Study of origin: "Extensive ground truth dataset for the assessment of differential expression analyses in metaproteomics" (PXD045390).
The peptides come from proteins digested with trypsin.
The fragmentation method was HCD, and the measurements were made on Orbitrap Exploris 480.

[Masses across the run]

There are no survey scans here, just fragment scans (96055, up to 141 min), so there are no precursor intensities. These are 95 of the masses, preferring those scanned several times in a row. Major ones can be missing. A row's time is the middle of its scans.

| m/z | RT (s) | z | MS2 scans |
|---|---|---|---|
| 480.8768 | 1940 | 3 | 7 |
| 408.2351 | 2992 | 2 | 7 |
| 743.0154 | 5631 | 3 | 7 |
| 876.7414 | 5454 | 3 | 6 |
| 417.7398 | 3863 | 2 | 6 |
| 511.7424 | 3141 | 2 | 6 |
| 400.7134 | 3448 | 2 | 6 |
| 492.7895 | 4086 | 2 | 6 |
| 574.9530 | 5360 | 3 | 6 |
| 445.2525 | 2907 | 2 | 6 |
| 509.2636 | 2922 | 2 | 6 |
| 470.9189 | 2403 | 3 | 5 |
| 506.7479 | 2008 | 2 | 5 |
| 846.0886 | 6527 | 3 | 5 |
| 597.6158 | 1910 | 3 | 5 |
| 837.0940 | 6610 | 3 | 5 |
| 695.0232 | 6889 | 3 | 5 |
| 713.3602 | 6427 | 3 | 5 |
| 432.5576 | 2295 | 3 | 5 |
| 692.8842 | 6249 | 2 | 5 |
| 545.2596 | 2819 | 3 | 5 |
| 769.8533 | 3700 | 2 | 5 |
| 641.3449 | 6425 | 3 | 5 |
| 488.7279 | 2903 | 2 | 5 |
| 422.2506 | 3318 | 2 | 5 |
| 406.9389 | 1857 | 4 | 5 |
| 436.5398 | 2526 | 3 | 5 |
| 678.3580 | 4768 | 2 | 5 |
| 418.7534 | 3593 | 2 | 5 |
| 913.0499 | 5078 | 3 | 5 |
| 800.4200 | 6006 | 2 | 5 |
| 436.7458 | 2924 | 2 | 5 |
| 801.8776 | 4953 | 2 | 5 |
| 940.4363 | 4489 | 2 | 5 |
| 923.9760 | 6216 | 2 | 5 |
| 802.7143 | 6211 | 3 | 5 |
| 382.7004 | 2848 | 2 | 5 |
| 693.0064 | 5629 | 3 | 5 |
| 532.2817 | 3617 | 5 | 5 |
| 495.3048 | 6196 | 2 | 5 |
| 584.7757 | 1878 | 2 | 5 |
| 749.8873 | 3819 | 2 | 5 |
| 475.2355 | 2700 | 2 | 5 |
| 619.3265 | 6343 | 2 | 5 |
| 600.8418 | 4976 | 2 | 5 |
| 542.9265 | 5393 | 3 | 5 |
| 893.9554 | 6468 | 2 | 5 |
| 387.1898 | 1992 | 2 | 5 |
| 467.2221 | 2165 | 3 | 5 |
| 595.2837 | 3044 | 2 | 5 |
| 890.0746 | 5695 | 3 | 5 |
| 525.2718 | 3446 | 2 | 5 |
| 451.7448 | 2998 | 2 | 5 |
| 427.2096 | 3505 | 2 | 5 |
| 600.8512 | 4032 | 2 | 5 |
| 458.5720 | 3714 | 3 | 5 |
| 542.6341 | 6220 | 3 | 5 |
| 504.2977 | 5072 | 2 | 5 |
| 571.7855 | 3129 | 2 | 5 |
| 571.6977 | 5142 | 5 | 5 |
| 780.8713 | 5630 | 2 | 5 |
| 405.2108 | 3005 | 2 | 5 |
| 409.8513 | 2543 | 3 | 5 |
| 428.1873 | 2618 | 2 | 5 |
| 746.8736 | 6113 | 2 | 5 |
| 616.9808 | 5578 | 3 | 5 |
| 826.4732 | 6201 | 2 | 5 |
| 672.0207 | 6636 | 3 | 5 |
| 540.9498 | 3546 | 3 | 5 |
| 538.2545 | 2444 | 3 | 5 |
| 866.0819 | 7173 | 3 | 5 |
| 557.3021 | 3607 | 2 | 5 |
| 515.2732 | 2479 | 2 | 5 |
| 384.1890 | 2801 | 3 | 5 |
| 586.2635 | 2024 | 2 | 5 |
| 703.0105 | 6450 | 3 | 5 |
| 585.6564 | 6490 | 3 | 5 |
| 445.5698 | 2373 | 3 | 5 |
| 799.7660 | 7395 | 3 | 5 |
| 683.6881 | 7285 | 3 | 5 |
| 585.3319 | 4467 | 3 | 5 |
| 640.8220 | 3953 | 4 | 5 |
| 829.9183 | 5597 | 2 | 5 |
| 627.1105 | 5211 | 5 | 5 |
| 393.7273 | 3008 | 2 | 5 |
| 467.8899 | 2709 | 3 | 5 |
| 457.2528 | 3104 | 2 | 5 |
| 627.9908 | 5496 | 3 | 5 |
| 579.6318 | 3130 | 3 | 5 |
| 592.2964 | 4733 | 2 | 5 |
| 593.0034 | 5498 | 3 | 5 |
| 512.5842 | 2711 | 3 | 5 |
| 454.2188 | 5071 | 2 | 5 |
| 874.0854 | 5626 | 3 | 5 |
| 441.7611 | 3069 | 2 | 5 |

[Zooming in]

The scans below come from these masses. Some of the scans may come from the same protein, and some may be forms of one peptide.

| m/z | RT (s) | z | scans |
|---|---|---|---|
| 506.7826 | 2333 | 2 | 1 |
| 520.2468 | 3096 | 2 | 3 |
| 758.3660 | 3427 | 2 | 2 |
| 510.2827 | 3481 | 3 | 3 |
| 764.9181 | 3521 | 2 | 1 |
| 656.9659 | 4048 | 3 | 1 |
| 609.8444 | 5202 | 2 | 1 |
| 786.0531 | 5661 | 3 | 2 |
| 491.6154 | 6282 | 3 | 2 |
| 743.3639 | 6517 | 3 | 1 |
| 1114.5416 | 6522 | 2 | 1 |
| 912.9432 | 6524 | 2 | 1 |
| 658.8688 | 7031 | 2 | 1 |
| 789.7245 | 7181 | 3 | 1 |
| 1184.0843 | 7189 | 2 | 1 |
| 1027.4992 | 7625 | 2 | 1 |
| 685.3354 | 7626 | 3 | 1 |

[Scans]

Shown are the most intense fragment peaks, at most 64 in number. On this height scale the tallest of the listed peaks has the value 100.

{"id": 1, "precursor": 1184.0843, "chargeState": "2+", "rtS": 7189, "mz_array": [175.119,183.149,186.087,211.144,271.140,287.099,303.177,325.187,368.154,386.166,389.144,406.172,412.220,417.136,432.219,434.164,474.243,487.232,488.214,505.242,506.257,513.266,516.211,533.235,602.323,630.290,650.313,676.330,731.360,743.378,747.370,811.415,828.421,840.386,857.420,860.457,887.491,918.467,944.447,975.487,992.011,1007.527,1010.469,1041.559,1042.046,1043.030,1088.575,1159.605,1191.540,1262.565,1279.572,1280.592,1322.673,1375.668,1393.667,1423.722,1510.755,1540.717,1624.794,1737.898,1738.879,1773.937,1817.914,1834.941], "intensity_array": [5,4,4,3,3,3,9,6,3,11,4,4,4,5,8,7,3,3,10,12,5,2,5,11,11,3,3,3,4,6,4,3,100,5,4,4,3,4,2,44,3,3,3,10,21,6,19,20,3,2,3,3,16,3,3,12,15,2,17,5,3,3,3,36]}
Fragment assignments:
175.119  y1
183.149  internal-PI-CO
211.144  internal-PI
271.140  b3
287.099  internal-GND
303.177  y2
325.187  internal-PIN
368.154  b4-H2O
386.166  b4
412.220  internal-PINS
432.219  y3
434.164  internal-GNDF
505.242  a5
513.266  internal-PINST
516.211  b5-NH3
533.235  b5
602.323  y5
630.290  b6
676.330  internal-PINSTY
731.360  y6
743.378  b7
747.370  y13-NH3²⁺
828.421  y7
840.386  b8-NH3
857.420  b8
944.447  b9
975.487  y8
1088.575  y9
1159.605  y10
1191.540  b11-NH3
1262.565  b12-NH3
1322.673  y11
1375.668  b13-NH3
1423.722  y12
1510.755  y13
1624.794  y14
1737.898  y15
1817.914  y16-NH3
1834.941  y16
Candidate: VGNDFPINSTYALFPEGIEQR
Estimated confidence: very high, 99%
From: Substrate-binding component of ABC transporter protein (pRL100379, Q1M7C7, Rhizobium johnstonii)

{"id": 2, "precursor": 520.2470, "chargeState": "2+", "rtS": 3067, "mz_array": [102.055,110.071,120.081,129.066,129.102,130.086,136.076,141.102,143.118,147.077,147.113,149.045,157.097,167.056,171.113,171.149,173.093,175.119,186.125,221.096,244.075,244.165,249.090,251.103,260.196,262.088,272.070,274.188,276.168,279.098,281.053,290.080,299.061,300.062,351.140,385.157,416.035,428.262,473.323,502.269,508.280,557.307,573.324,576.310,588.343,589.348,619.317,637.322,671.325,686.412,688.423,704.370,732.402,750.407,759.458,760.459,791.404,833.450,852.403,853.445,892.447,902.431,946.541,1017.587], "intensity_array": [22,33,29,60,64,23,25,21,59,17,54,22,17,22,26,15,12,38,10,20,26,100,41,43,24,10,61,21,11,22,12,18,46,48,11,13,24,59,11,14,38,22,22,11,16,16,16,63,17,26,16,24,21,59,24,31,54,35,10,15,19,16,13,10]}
Fragment assignments:
102.055  imm. E
120.081  imm. F
175.119  y1
221.096  a2
249.090  b2
274.188  y2
428.262  y4
557.307  y5
704.370  y6
791.404  y7
892.447  y8
Candidate: M(+15.99)TSFEPGVR
Estimated confidence: very high, 99%
From: Substrate-binding component of ABC transporter protein (pRL100379, Q1M7C7, Rhizobium johnstonii)
Probably mixed in: AVVNGTAITSGDVAKR, 3+, precursor 520.29. Ions: b2 171.113, y4 473.323, y5 588.343, y7 732.402, y8 833.450

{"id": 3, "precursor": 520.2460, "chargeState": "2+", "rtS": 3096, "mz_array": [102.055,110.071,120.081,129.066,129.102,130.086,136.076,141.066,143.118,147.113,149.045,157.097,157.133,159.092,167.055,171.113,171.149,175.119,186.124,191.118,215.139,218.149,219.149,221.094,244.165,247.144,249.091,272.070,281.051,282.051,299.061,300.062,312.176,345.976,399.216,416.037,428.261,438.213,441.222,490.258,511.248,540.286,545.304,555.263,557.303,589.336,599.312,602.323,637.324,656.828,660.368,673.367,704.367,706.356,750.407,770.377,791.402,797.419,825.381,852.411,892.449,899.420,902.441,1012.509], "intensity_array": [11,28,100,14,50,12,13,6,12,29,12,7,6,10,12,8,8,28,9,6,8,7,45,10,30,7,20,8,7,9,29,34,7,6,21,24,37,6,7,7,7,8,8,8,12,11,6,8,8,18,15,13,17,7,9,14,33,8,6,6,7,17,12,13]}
The same precursor as scan 2 and at about the same time. Recurring here: that scan's b2, y1, y4, y5, y6, y7 and y8.
Fragment assignments:
102.055  imm. E
120.081  imm. F
175.119  y1
221.094  a2
249.091  b2
428.261  y4
438.213  y8-NH3²⁺
557.303  y5
704.367  y6
791.402  y7
892.449  y8
Candidate: M(+15.99)TSFEPGVR
Estimated confidence: very high, 99%
From: Substrate-binding component of ABC transporter protein (pRL100379, Q1M7C7, Rhizobium johnstonii)

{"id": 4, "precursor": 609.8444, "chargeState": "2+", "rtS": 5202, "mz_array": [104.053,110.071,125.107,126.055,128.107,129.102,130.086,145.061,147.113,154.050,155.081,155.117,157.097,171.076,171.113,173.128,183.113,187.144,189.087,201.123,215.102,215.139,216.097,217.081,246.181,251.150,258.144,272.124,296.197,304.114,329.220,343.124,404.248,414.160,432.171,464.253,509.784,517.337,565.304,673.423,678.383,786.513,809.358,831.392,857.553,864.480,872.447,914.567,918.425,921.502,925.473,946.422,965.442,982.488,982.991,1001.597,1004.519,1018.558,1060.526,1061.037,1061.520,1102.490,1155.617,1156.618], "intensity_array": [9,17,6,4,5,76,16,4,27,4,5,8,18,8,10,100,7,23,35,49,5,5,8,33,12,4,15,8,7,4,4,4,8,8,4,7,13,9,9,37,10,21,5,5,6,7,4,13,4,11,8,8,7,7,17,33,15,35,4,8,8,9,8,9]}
Fragment assignments:
129.102  y1-H2O
130.086  y1-NH3
147.113  y1
189.087  a2
216.097  internal-SGA
217.081  b2
258.144  internal-LGS
304.114  b3
329.220  y3-H2O
343.124  b4-H2O
404.248  y4
414.160  b5-H2O
432.171  b5
517.337  y5
673.423  y7
786.513  y8
857.553  y9
914.567  y10
1001.597  y11
Candidate: SESGALGVLGSIK picked at isotope +1
Estimated confidence: very high, 99%
From: Substrate-binding component of ABC transporter protein (pRL100379, Q1M7C7, Rhizobium johnstonii)

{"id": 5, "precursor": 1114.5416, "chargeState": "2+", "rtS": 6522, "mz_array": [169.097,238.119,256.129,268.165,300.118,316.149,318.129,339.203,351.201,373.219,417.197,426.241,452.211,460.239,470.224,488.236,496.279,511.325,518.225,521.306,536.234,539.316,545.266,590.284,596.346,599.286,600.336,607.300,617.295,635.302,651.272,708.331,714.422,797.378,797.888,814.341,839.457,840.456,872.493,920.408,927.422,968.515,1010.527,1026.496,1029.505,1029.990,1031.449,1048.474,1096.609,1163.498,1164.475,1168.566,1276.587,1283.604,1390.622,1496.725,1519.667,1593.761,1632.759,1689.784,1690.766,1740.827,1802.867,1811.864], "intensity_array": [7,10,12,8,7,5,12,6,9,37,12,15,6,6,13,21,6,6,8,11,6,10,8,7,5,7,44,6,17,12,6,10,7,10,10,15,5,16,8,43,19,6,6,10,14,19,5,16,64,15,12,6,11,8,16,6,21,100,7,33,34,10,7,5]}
Fragment assignments:
300.118  b3-H2O
316.149  internal-SEV
318.129  b3
417.197  b4
460.239  a5
470.224  b5-H2O
488.236  b5
617.295  b6-H2O
635.302  b6
651.272  y5
797.378  y15²⁺
814.341  y6
927.422  y7
1026.496  y8
1168.566  y10
1283.604  y11
1496.725  y14
1593.761  y15
1740.827  y16
1811.864  y17
Candidate: TSEVAFPGGVDAAVLYQESC(+57.02)K
Estimated confidence: high, 90%
From: Substrate-binding component of ABC transporter protein (pRL100379, Q1M7C7, Rhizobium johnstonii)

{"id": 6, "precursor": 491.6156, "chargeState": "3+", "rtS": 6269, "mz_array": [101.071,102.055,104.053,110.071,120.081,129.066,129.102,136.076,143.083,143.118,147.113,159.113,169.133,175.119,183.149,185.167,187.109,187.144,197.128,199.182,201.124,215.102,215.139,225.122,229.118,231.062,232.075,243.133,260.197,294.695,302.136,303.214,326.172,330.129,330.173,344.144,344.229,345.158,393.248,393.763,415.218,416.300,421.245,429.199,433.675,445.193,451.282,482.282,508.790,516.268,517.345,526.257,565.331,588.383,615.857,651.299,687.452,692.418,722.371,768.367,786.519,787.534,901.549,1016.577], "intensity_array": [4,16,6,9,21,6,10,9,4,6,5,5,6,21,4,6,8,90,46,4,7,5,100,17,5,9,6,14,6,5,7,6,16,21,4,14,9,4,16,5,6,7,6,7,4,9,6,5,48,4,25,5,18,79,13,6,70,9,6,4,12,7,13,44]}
Fragment assignments:
102.055  a1
175.119  y1
187.109  internal-DV-CO
201.124  internal-ID-CO
215.102  internal-DV
215.139  a2
225.122  b2-H2O
229.118  internal-ID
231.062  internal-DD
243.133  b2
294.695  y5²⁺
303.214  y2
326.172  b3-H2O
330.129  internal-DDV
344.144  internal-IDD
344.229  y6²⁺
393.763  y7²⁺
416.300  y3
429.199  internal-DDVV
445.193  internal-TIDD
508.790  y9²⁺
517.345  y4
565.331  y10²⁺
588.383  y5
615.857  y11²⁺
687.452  y6
786.519  y7
901.549  y8
1016.577  y9
Candidate: ELTIDDVVATLKR
Estimated confidence: very high, 99%
From: Substrate-binding component of ABC transporter protein (pRL100379, Q1M7C7, Rhizobium johnstonii)

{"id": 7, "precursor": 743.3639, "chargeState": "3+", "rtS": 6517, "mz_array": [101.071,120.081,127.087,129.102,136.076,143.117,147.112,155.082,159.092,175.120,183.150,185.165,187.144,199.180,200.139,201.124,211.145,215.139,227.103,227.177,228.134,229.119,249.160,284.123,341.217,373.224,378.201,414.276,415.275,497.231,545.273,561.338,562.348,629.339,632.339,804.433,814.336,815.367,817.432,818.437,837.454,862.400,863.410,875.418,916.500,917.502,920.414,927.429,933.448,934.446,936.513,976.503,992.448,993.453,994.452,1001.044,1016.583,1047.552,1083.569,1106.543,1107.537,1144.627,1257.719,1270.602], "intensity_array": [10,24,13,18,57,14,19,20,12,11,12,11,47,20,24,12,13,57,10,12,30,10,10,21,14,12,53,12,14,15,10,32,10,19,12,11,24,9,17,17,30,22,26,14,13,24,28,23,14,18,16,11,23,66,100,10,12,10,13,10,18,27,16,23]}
Fragment assignments:
101.071  imm. Q
120.081  imm. F
129.102  y1-H2O
136.076  imm. Y
147.112  y1
814.336  y6
862.400  y16-NH3²⁺
927.429  y7
Candidate: TSEVAFPGGVDAAVLYQESC(+57.02)K
Estimated confidence: low, 60%
From: Substrate-binding component of ABC transporter protein (pRL100379, Q1M7C7, Rhizobium johnstonii), if the peptide is right

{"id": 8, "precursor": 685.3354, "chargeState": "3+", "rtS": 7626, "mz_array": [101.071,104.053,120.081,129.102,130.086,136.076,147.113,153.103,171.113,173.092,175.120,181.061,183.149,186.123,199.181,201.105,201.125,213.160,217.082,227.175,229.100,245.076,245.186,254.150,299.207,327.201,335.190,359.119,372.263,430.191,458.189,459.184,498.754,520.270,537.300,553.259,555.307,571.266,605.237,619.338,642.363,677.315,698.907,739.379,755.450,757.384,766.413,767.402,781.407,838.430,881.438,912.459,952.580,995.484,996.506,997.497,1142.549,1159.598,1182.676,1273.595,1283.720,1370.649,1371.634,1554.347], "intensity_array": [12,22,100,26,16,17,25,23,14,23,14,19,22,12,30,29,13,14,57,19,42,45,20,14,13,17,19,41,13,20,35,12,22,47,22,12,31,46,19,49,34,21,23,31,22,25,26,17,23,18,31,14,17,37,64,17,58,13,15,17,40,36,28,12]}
Fragment assignments:
104.053  imm. M
120.081  imm. F
129.102  y1-H2O
130.086  y1-NH3
147.113  y1
199.181  internal-IL-CO
201.105  internal-PM-CO
213.160  internal-VI
217.082  a2
227.175  internal-IL
229.100  internal-PM
245.076  b2
327.201  internal-GGVI
335.190  y3
359.119  b4
430.191  a5
458.189  b5
520.270  y5
553.259  b6-H2O
571.266  b6
605.237  internal-PMFND
619.338  y6
677.315  y12-NH3²⁺
766.413  y7
781.407  b8
881.438  y8
912.459  b9
995.484  y9
1142.549  y10
1273.595  y11
1370.649  y12
Candidate: DEGGVILPMFNDFVNASTK
Estimated confidence: very high, 99%
From: Substrate-binding component of ABC transporter protein (pRL100379, Q1M7C7, Rhizobium johnstonii)

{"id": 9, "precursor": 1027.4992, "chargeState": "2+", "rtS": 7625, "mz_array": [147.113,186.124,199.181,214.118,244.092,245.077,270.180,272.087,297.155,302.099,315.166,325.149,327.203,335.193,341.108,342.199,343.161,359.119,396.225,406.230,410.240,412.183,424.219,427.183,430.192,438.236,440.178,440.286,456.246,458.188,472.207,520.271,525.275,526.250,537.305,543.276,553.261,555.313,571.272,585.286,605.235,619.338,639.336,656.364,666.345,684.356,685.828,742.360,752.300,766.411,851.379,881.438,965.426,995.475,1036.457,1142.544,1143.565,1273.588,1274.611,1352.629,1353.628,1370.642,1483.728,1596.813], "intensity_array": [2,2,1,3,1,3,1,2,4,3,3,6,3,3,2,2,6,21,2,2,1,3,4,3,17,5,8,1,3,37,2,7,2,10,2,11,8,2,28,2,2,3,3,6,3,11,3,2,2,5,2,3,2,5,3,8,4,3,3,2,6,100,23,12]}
The same neutral mass as scan 8, at another charge and at about the same time. The peaks in common include that scan's y5, y6, y7, y8, y9, y10, y11 and y12.
Fragment assignments:
147.113  y1
186.124  internal-VN-CO
214.118  internal-VN
244.092  internal-EGG
245.077  b2
270.180  internal-GVI
302.099  b3
327.203  internal-GGVI
335.193  y3
341.108  b4-H2O
343.161  internal-EGGV
359.119  b4
406.230  y4
430.192  a5
440.178  b5-H2O
458.188  b5
520.271  y5
543.276  a6
553.261  b6-H2O
571.272  b6
605.235  internal-PMFND
619.338  y6
656.364  a7
666.345  b7-H2O
684.356  b7
685.828  y12²⁺
742.360  y13²⁺
766.411  y7
881.438  y8
995.475  y9
1142.544  y10
1273.588  y11
1352.629  y12-H2O
1353.628  y12-NH3
1370.642  y12
1483.728  y13
1596.813  y14
Candidate: DEGGVILPMFNDFVNASTK
Estimated confidence: very high, 99%
From: Substrate-binding component of ABC transporter protein (pRL100379, Q1M7C7, Rhizobium johnstonii)

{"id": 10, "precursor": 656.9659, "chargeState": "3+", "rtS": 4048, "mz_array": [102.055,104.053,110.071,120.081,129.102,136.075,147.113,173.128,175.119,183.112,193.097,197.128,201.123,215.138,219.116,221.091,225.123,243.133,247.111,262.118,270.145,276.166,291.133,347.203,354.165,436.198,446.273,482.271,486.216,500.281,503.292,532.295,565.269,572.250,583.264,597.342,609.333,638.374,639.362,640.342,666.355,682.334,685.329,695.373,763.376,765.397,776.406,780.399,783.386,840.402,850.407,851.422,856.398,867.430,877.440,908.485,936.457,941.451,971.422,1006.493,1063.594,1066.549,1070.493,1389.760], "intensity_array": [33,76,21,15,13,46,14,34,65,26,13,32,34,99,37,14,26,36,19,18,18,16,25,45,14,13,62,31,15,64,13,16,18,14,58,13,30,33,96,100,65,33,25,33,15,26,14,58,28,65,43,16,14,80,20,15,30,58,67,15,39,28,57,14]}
Fragment assignments:
104.053  imm. M
110.071  imm. H
136.075  imm. Y
175.119  y1
193.097  a2
221.091  b2
276.166  y2
347.203  y3
446.273  y4
486.216  b9²⁺
572.250  b5
609.333  y5
666.355  y6
685.329  b6
763.376  y7-NH3
780.399  y7
850.407  y8-NH3
856.398  b8
867.430  y8
971.422  b9
Candidate: GYVHDIGNDMSNGYVATR
Estimated confidence: very high, 99%
From: Substrate-binding component of ABC transporter protein (pRL100379, Q1M7C7, Rhizobium johnstonii)
Probably mixed in: EIETGTVFM(+15.99)NR, 2+, precursor 656.81. Ions: b2 243.133, y3 436.198, y4 583.264, y5 682.334, y6 783.386, y7 840.402, y8 941.451, y9 1070.493

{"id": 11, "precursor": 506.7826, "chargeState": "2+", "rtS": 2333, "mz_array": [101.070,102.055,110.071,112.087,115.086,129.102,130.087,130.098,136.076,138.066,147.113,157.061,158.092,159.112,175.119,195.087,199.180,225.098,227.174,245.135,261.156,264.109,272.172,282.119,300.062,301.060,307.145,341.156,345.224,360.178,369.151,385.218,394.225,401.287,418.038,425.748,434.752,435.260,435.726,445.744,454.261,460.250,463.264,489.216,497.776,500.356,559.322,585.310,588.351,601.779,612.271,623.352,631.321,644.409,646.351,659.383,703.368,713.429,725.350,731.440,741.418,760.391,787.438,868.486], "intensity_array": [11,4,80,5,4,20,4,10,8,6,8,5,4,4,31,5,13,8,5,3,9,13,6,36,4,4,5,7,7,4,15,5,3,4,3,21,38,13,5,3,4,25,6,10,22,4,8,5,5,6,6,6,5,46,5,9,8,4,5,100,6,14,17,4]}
Fragment assignments:
110.071  imm. H
112.087  imm. R-NH3
158.092  y1-NH3
175.119  y1
195.087  internal-GH
199.180  internal-LL-CO
225.098  internal-HS
227.174  internal-LL
264.109  b3-H2O
282.119  b3
341.156  a4
369.151  b4
401.287  y3
425.748  y8-H2O²⁺
434.752  y8²⁺
454.261  y9-H2O²⁺
463.264  y9²⁺
497.776  p-H2O²⁺
500.356  y4
612.271  b7
644.409  y6
713.429  y7-H2O
725.350  b8
731.440  y7
Candidate: SGHSGSVLLR
Estimated confidence: very high, 99%
From: Substrate-binding component of ABC transporter protein (pRL100379, Q1M7C7, Rhizobium johnstonii)
Probably mixed in: KLAM(+15.99)GGGQGGSVDAVR, 3+, precursor 506.93. Ions: y3 345.224, y4 460.250, y5 559.322, b7 631.321, y6 646.351, y7 703.368, y8 760.391

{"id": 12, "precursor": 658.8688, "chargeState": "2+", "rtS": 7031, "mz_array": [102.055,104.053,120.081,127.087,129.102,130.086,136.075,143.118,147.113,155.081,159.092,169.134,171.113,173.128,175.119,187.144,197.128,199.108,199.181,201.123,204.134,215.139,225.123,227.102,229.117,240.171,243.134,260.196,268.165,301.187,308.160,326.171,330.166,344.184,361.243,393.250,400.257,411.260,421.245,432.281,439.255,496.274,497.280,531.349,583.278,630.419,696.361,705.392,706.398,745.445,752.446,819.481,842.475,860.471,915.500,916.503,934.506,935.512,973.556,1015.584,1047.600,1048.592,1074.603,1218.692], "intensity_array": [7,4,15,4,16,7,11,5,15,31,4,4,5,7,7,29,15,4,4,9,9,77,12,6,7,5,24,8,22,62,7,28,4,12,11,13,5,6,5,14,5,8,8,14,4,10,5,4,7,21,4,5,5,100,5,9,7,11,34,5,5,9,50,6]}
Against scan 6, the neutral mass is about 156.10 Da lighter. The peaks in common include that scan's b2. Shifted by that mass: scan 6's y2 to 147.113 (y1 here), y3 to 260.196 (y2 here), y4 to 361.243 (y3 here), y5 to 432.281 (y4 here), y6 to 531.349 (y5 here).
Fragment assignments:
102.055  a1
129.102  y1-H2O
130.086  y1-NH3
143.118  internal-VA-CO
147.113  y1
171.113  internal-VA
201.123  internal-ID-CO
215.139  a2
225.123  b2-H2O
229.117  internal-ID
243.134  b2
260.196  y2
326.171  b3-H2O
330.166  internal-TID
344.184  b3
361.243  y3
432.281  y4
439.255  b4-H2O
531.349  y5
630.419  y6
745.445  y7
860.471  y8
973.556  y9
1074.603  y10
Candidate: ELTIDDVVATLK
Estimated confidence: very high, 99%
From: Substrate-binding component of ABC transporter protein (pRL100379, Q1M7C7, Rhizobium johnstonii)

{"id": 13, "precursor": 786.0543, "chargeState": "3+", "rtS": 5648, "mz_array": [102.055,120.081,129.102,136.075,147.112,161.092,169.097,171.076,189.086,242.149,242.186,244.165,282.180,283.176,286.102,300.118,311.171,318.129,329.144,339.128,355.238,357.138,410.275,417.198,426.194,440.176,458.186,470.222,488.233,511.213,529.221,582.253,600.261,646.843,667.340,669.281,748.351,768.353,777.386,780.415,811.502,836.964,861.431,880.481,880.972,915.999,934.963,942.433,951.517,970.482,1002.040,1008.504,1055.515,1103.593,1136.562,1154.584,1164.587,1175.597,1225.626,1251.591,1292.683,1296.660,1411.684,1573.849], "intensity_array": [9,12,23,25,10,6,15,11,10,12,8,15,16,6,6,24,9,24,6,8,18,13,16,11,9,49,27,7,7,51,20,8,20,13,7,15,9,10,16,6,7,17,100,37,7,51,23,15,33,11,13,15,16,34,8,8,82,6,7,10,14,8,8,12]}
Compared with scan 5, the neutral mass is about 128.07 Da heavier. The peaks in common include scan 5's b3, b4 and b5. Shifted by that mass: scan 5's y6 to 942.433 (y7 here), y7 to 1055.515 (y8 here), y8 to 1154.584 (y9 here), y10 to 1296.660 (y11 here), y11 to 1411.684 (y12 here).
Fragment assignments:
102.055  imm. E
120.081  imm. F
129.102  y1-H2O
136.075  imm. Y
147.112  y1
161.092  a2
171.076  b2-H2O
189.086  b2
242.149  internal-AAV
300.118  b3-H2O
311.171  internal-PGGV
318.129  b3
329.144  internal-GGVD
417.198  b4
426.194  internal-PGGVD
470.222  b5-H2O
488.233  b5
861.431  y16²⁺
934.963  y17²⁺
942.433  y7
970.482  y18²⁺
1055.515  y8
1154.584  y9
1225.626  y10
1296.660  y11
1411.684  y12
Candidate: TSEVAFPGGVDAAVLYQESC(+57.02)KK
Estimated confidence: very high, 99%
From: Substrate-binding component of ABC transporter protein (pRL100379, Q1M7C7, Rhizobium johnstonii)
Probably mixed in: ASYDQFLM(+15.99)VEEPK, 2+, precursor 786.87. Ions: y2 244.165, y6 748.351, y8 1008.504, y9 1136.562, y10 1251.591

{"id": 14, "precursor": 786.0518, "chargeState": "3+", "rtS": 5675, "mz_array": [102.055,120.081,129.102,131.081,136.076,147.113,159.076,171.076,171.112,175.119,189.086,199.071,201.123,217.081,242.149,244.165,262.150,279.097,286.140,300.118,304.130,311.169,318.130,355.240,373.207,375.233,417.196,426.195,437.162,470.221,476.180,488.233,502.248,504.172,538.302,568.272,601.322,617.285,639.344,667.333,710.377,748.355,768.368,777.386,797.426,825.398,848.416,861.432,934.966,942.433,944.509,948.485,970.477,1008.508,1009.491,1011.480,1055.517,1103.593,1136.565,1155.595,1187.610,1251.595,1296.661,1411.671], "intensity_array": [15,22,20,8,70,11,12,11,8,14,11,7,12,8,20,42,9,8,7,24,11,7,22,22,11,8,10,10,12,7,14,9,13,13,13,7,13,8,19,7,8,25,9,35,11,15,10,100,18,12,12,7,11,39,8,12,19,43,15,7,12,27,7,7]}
Same precursor as scan 13 and at about the same time. Recurring here: that scan's y1, y7, y8, y11, y12, y16²⁺, y17²⁺ and y18²⁺.
Fragment assignments:
102.055  imm. E
120.081  imm. F
129.102  y1-H2O
136.076  imm. Y
147.113  y1
171.076  b2-H2O
189.086  b2
242.149  internal-AAV
286.140  internal-VDA
300.118  b3-H2O
311.169  internal-PGGV
318.130  b3
417.196  b4
426.195  internal-PGGVD
470.221  b5-H2O
488.233  b5
617.285  b6-H2O
861.432  y16²⁺
934.966  y17²⁺
942.433  y7
970.477  y18²⁺
1055.517  y8
1136.565  y9-H2O
1296.661  y11
1411.671  y12
Candidate: TSEVAFPGGVDAAVLYQESC(+57.02)KK
Estimated confidence: high, 90%
From: Substrate-binding component of ABC transporter protein (pRL100379, Q1M7C7, Rhizobium johnstonii)
Probably mixed in: ASYDQFLM(+15.99)VEEPK, 2+, precursor 786.87. Ions: b2 159.076, y2 244.165, y3 373.207, y4 502.248, y5 601.322, y6 748.355, y8 1008.508, y10 1251.595

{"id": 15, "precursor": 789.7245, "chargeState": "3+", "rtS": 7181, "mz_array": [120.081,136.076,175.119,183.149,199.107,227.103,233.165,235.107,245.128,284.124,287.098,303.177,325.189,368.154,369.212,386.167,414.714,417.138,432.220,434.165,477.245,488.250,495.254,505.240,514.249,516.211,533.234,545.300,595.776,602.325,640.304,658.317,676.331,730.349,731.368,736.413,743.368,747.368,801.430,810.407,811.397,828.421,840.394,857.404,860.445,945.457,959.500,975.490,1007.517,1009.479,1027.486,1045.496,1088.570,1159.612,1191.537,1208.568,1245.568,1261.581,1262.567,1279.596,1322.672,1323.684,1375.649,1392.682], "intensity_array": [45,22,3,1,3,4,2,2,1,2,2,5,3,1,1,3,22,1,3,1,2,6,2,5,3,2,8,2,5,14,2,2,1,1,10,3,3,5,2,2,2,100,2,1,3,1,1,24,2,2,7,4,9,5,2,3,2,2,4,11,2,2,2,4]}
The same neutral mass as scan 1, at another charge and at about the same time. The peaks in common include that scan's y3, y5, y6, y7, y8, y9, y10 and y11.
Fragment assignments:
120.081  imm. F
136.076  imm. Y
175.119  y1
199.107  internal-PE-CO
227.103  internal-PE
235.107  internal-YA
245.128  internal-FP
284.124  internal-PEG
287.098  internal-GND
303.177  y2
325.189  internal-PIN
368.154  b4-H2O
386.167  b4
414.714  y7²⁺
432.220  y3
434.165  internal-GNDF
488.250  y8²⁺
505.240  a5
516.211  b5-NH3
533.234  b5
545.300  y4
602.325  y5
676.331  internal-PINSTY
731.368  y6
743.368  b7
747.368  y13-NH3²⁺
810.407  y7-H2O
811.397  y7-NH3
828.421  y7
840.394  b8-NH3
860.445  y15-H2O²⁺
975.490  y8
1027.486  b10-H2O
1045.496  b10
1088.570  y9
1159.612  y10
1191.537  b11-NH3
1208.568  b11
1261.581  b12-H2O
1262.567  b12-NH3
1279.596  b12
1322.672  y11
1323.684  y11 M+1
1375.649  b13-NH3
1392.682  b13
Candidate: VGNDFPINSTYALFPEGIEQR
Estimated confidence: very high, 99%
From: Substrate-binding component of ABC transporter protein (pRL100379, Q1M7C7, Rhizobium johnstonii)

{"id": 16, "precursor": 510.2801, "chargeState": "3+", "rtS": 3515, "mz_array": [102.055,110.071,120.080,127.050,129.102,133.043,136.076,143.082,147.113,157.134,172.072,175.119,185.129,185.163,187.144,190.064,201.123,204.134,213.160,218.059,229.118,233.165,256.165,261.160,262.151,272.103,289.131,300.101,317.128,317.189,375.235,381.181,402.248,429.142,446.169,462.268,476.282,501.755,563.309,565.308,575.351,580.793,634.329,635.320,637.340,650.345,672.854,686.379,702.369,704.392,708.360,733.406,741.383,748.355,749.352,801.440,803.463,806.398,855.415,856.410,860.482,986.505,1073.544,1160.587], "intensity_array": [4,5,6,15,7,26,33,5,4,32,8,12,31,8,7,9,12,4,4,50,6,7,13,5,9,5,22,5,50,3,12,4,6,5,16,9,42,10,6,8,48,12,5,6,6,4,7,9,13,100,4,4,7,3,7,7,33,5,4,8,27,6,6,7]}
Fragment assignments:
110.071  imm. H
136.076  imm. Y
157.134  a2
175.119  y1
185.129  b2
256.165  b3
402.248  y3
565.308  y4
580.793  y10²⁺
637.340  y11²⁺
672.854  y12²⁺
702.369  y5
801.440  y6
986.505  y8
1073.544  y9
1160.587  y10
Candidate: IAALSSGQVHYINR
Estimated confidence: very high, 99%
From: Substrate-binding component of ABC transporter protein (pRL100379, Q1M7C7, Rhizobium johnstonii)
Probably mixed in: C(+57.02)GVEVTLSR, 2+, precursor 510.76. Ions: b2 218.059, y2 262.151, b3 317.128, y3 375.235, b4 446.169, y4 476.282, y5 575.351, y6 704.392, y7 803.463, y8 860.482

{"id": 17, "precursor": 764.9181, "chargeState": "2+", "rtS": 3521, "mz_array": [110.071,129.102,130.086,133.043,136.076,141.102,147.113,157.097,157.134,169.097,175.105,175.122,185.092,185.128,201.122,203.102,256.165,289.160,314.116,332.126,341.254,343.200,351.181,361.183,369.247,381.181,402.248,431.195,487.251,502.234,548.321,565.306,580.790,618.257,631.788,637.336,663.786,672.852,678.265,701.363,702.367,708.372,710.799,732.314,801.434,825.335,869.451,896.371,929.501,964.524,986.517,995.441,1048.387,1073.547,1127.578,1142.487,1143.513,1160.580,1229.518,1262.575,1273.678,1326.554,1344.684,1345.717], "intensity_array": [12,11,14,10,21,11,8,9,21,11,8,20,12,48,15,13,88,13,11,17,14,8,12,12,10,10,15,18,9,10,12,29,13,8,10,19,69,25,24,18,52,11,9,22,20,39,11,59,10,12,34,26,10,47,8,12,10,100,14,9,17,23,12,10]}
Same neutral mass as scan 16, at another charge and at about the same time. Shared peaks include scan 16's y5, y6, y8, y9, y10, y10²⁺, y11²⁺ and y12²⁺.
Fragment assignments:
110.071  imm. H
136.076  imm. Y
157.134  a2
175.122  y1
185.128  b2
201.122  internal-LS
256.165  b3
289.160  y2
341.254  a4
369.247  b4
402.248  y3
565.306  y4
580.790  y10²⁺
637.336  y11²⁺
672.852  y12²⁺
702.367  y5
708.372  y13²⁺
801.434  y6
929.501  y7
964.524  b10
986.517  y8
1073.547  y9
1127.578  b11
1160.580  y10
1273.678  y11
1344.684  y12
Candidate: IAALSSGQVHYINR
Estimated confidence: very high, 99%
From: Substrate-binding component of ABC transporter protein (pRL100379, Q1M7C7, Rhizobium johnstonii)

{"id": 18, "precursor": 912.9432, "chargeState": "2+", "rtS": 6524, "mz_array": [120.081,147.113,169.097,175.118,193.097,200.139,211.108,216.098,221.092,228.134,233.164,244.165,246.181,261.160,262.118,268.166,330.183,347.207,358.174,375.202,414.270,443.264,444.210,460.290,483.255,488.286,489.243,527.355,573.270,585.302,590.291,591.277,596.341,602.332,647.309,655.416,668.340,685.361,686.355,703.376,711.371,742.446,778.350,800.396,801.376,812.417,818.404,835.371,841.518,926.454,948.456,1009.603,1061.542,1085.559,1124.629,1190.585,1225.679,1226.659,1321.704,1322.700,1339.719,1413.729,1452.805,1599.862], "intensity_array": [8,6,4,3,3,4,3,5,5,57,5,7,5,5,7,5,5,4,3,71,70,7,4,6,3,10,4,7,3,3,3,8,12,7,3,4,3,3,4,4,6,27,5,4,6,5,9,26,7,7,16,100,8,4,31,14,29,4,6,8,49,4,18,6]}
Fragment assignments:
175.118  y1
193.097  a2
221.092  b2
347.207  y3
647.309  y6
778.350  y7
835.371  y8
948.456  y9
1061.542  y10
1190.585  y11
Candidate: GYVDSIEIIGMNDATAR
Estimated confidence: high, 90%
From: Substrate-binding component of ABC transporter protein (pRL100379, Q1M7C7, Rhizobium johnstonii)

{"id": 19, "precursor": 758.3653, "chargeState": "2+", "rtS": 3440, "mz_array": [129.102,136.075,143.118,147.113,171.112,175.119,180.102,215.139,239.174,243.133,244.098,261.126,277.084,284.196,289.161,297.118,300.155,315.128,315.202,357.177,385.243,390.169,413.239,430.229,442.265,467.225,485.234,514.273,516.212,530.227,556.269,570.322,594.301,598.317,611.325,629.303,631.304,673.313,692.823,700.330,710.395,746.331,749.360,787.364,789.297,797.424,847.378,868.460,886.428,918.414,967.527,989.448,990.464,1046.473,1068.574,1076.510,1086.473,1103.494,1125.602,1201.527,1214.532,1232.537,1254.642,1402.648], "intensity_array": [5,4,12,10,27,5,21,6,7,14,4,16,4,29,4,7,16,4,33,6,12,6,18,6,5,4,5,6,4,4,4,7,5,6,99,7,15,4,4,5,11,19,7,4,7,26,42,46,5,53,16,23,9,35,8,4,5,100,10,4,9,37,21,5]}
Fragment assignments:
129.102  y1-H2O
143.118  a2
147.113  y1
171.112  b2
215.139  internal-LE-CO
243.133  internal-LE
284.196  b3
300.155  internal-GLE
315.128  internal-EGGA
315.202  y3
357.177  internal-GLEG
385.243  a4
413.239  b4
430.229  y4
570.322  a7
598.317  b7
631.304  y6
673.313  y14²⁺
692.823  y15-H2O²⁺
746.331  y7
749.360  p-H2O²⁺
847.378  y8
918.414  y9
989.448  y10
1046.473  y11
1086.473  y12-NH3
1103.494  y12
1201.527  b13
1214.532  y13-H2O
1232.537  y13
1402.648  y15
Candidate: LGLEGGAATDSNDPAK
Estimated confidence: very high, 99%
From: Substrate-binding component of ABC transporter protein (pRL100379, Q1M7C7, Rhizobium johnstonii)
Probably mixed in: IM(+15.99)EGTVASVPPQGGR, 2+, precursor 757.88. Ions: y1 175.119, b2 261.126, y3 289.161, b3 390.169, y5 514.273, y6 611.325, y7 710.395, y8 797.424, y9 868.460, y10 967.527, y11 1068.574, y12 1125.602, y13 1254.642

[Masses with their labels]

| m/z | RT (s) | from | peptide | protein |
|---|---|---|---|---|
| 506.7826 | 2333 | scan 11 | SGHSGSVLLR | Substrate-binding component of ABC transporter protein (Q1M7C7) |
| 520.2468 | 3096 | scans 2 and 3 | M(+15.99)TSFEPGVR | Substrate-binding component of ABC transporter protein (Q1M7C7) |
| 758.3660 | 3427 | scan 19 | LGLEGGAATDSNDPAK | Substrate-binding component of ABC transporter protein (Q1M7C7) |
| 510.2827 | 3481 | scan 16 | IAALSSGQVHYINR | Substrate-binding component of ABC transporter protein (Q1M7C7) |
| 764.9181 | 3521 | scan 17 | IAALSSGQVHYINR | Substrate-binding component of ABC transporter protein (Q1M7C7) |
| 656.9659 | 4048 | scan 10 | GYVHDIGNDMSNGYVATR | Substrate-binding component of ABC transporter protein (Q1M7C7) |
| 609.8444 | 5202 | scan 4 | SESGALGVLGSIK picked at isotope +1 | Substrate-binding component of ABC transporter protein (Q1M7C7) |
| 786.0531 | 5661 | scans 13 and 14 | TSEVAFPGGVDAAVLYQESC(+57.02)KK | Substrate-binding component of ABC transporter protein (Q1M7C7) |
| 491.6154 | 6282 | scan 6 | ELTIDDVVATLKR | Substrate-binding component of ABC transporter protein (Q1M7C7) |
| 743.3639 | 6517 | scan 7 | TSEVAFPGGVDAAVLYQESC(+57.02)K (uncertain) | Substrate-binding component of ABC transporter protein (Q1M7C7), if the peptide is right |
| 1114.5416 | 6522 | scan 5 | TSEVAFPGGVDAAVLYQESC(+57.02)K | Substrate-binding component of ABC transporter protein (Q1M7C7) |
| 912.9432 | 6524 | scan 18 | GYVDSIEIIGMNDATAR | Substrate-binding component of ABC transporter protein (Q1M7C7) |
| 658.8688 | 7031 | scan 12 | ELTIDDVVATLK | Substrate-binding component of ABC transporter protein (Q1M7C7) |
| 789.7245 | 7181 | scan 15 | VGNDFPINSTYALFPEGIEQR | Substrate-binding component of ABC transporter protein (Q1M7C7) |
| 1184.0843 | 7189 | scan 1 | VGNDFPINSTYALFPEGIEQR | Substrate-binding component of ABC transporter protein (Q1M7C7) |
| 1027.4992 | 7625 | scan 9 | DEGGVILPMFNDFVNASTK | Substrate-binding component of ABC transporter protein (Q1M7C7) |
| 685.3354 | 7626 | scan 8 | DEGGVILPMFNDFVNASTK | Substrate-binding component of ABC transporter protein (Q1M7C7) |

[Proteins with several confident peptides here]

- Scans 1, 2, 3, 4, 5, 6, 8, 9, 10, 11, 12, 13, 14, 15, 16, 17, 18 and 19: 13 peptides of Substrate-binding component of ABC transporter protein (pRL100379, Q1M7C7, Rhizobium johnstonii). These scans cover residues 57-72, 131-143, 149-161, 212-220, 235-265, 331-351, 365-396, 485-503 and 507-524 of its 529 residues. Scan 7 may belong here too.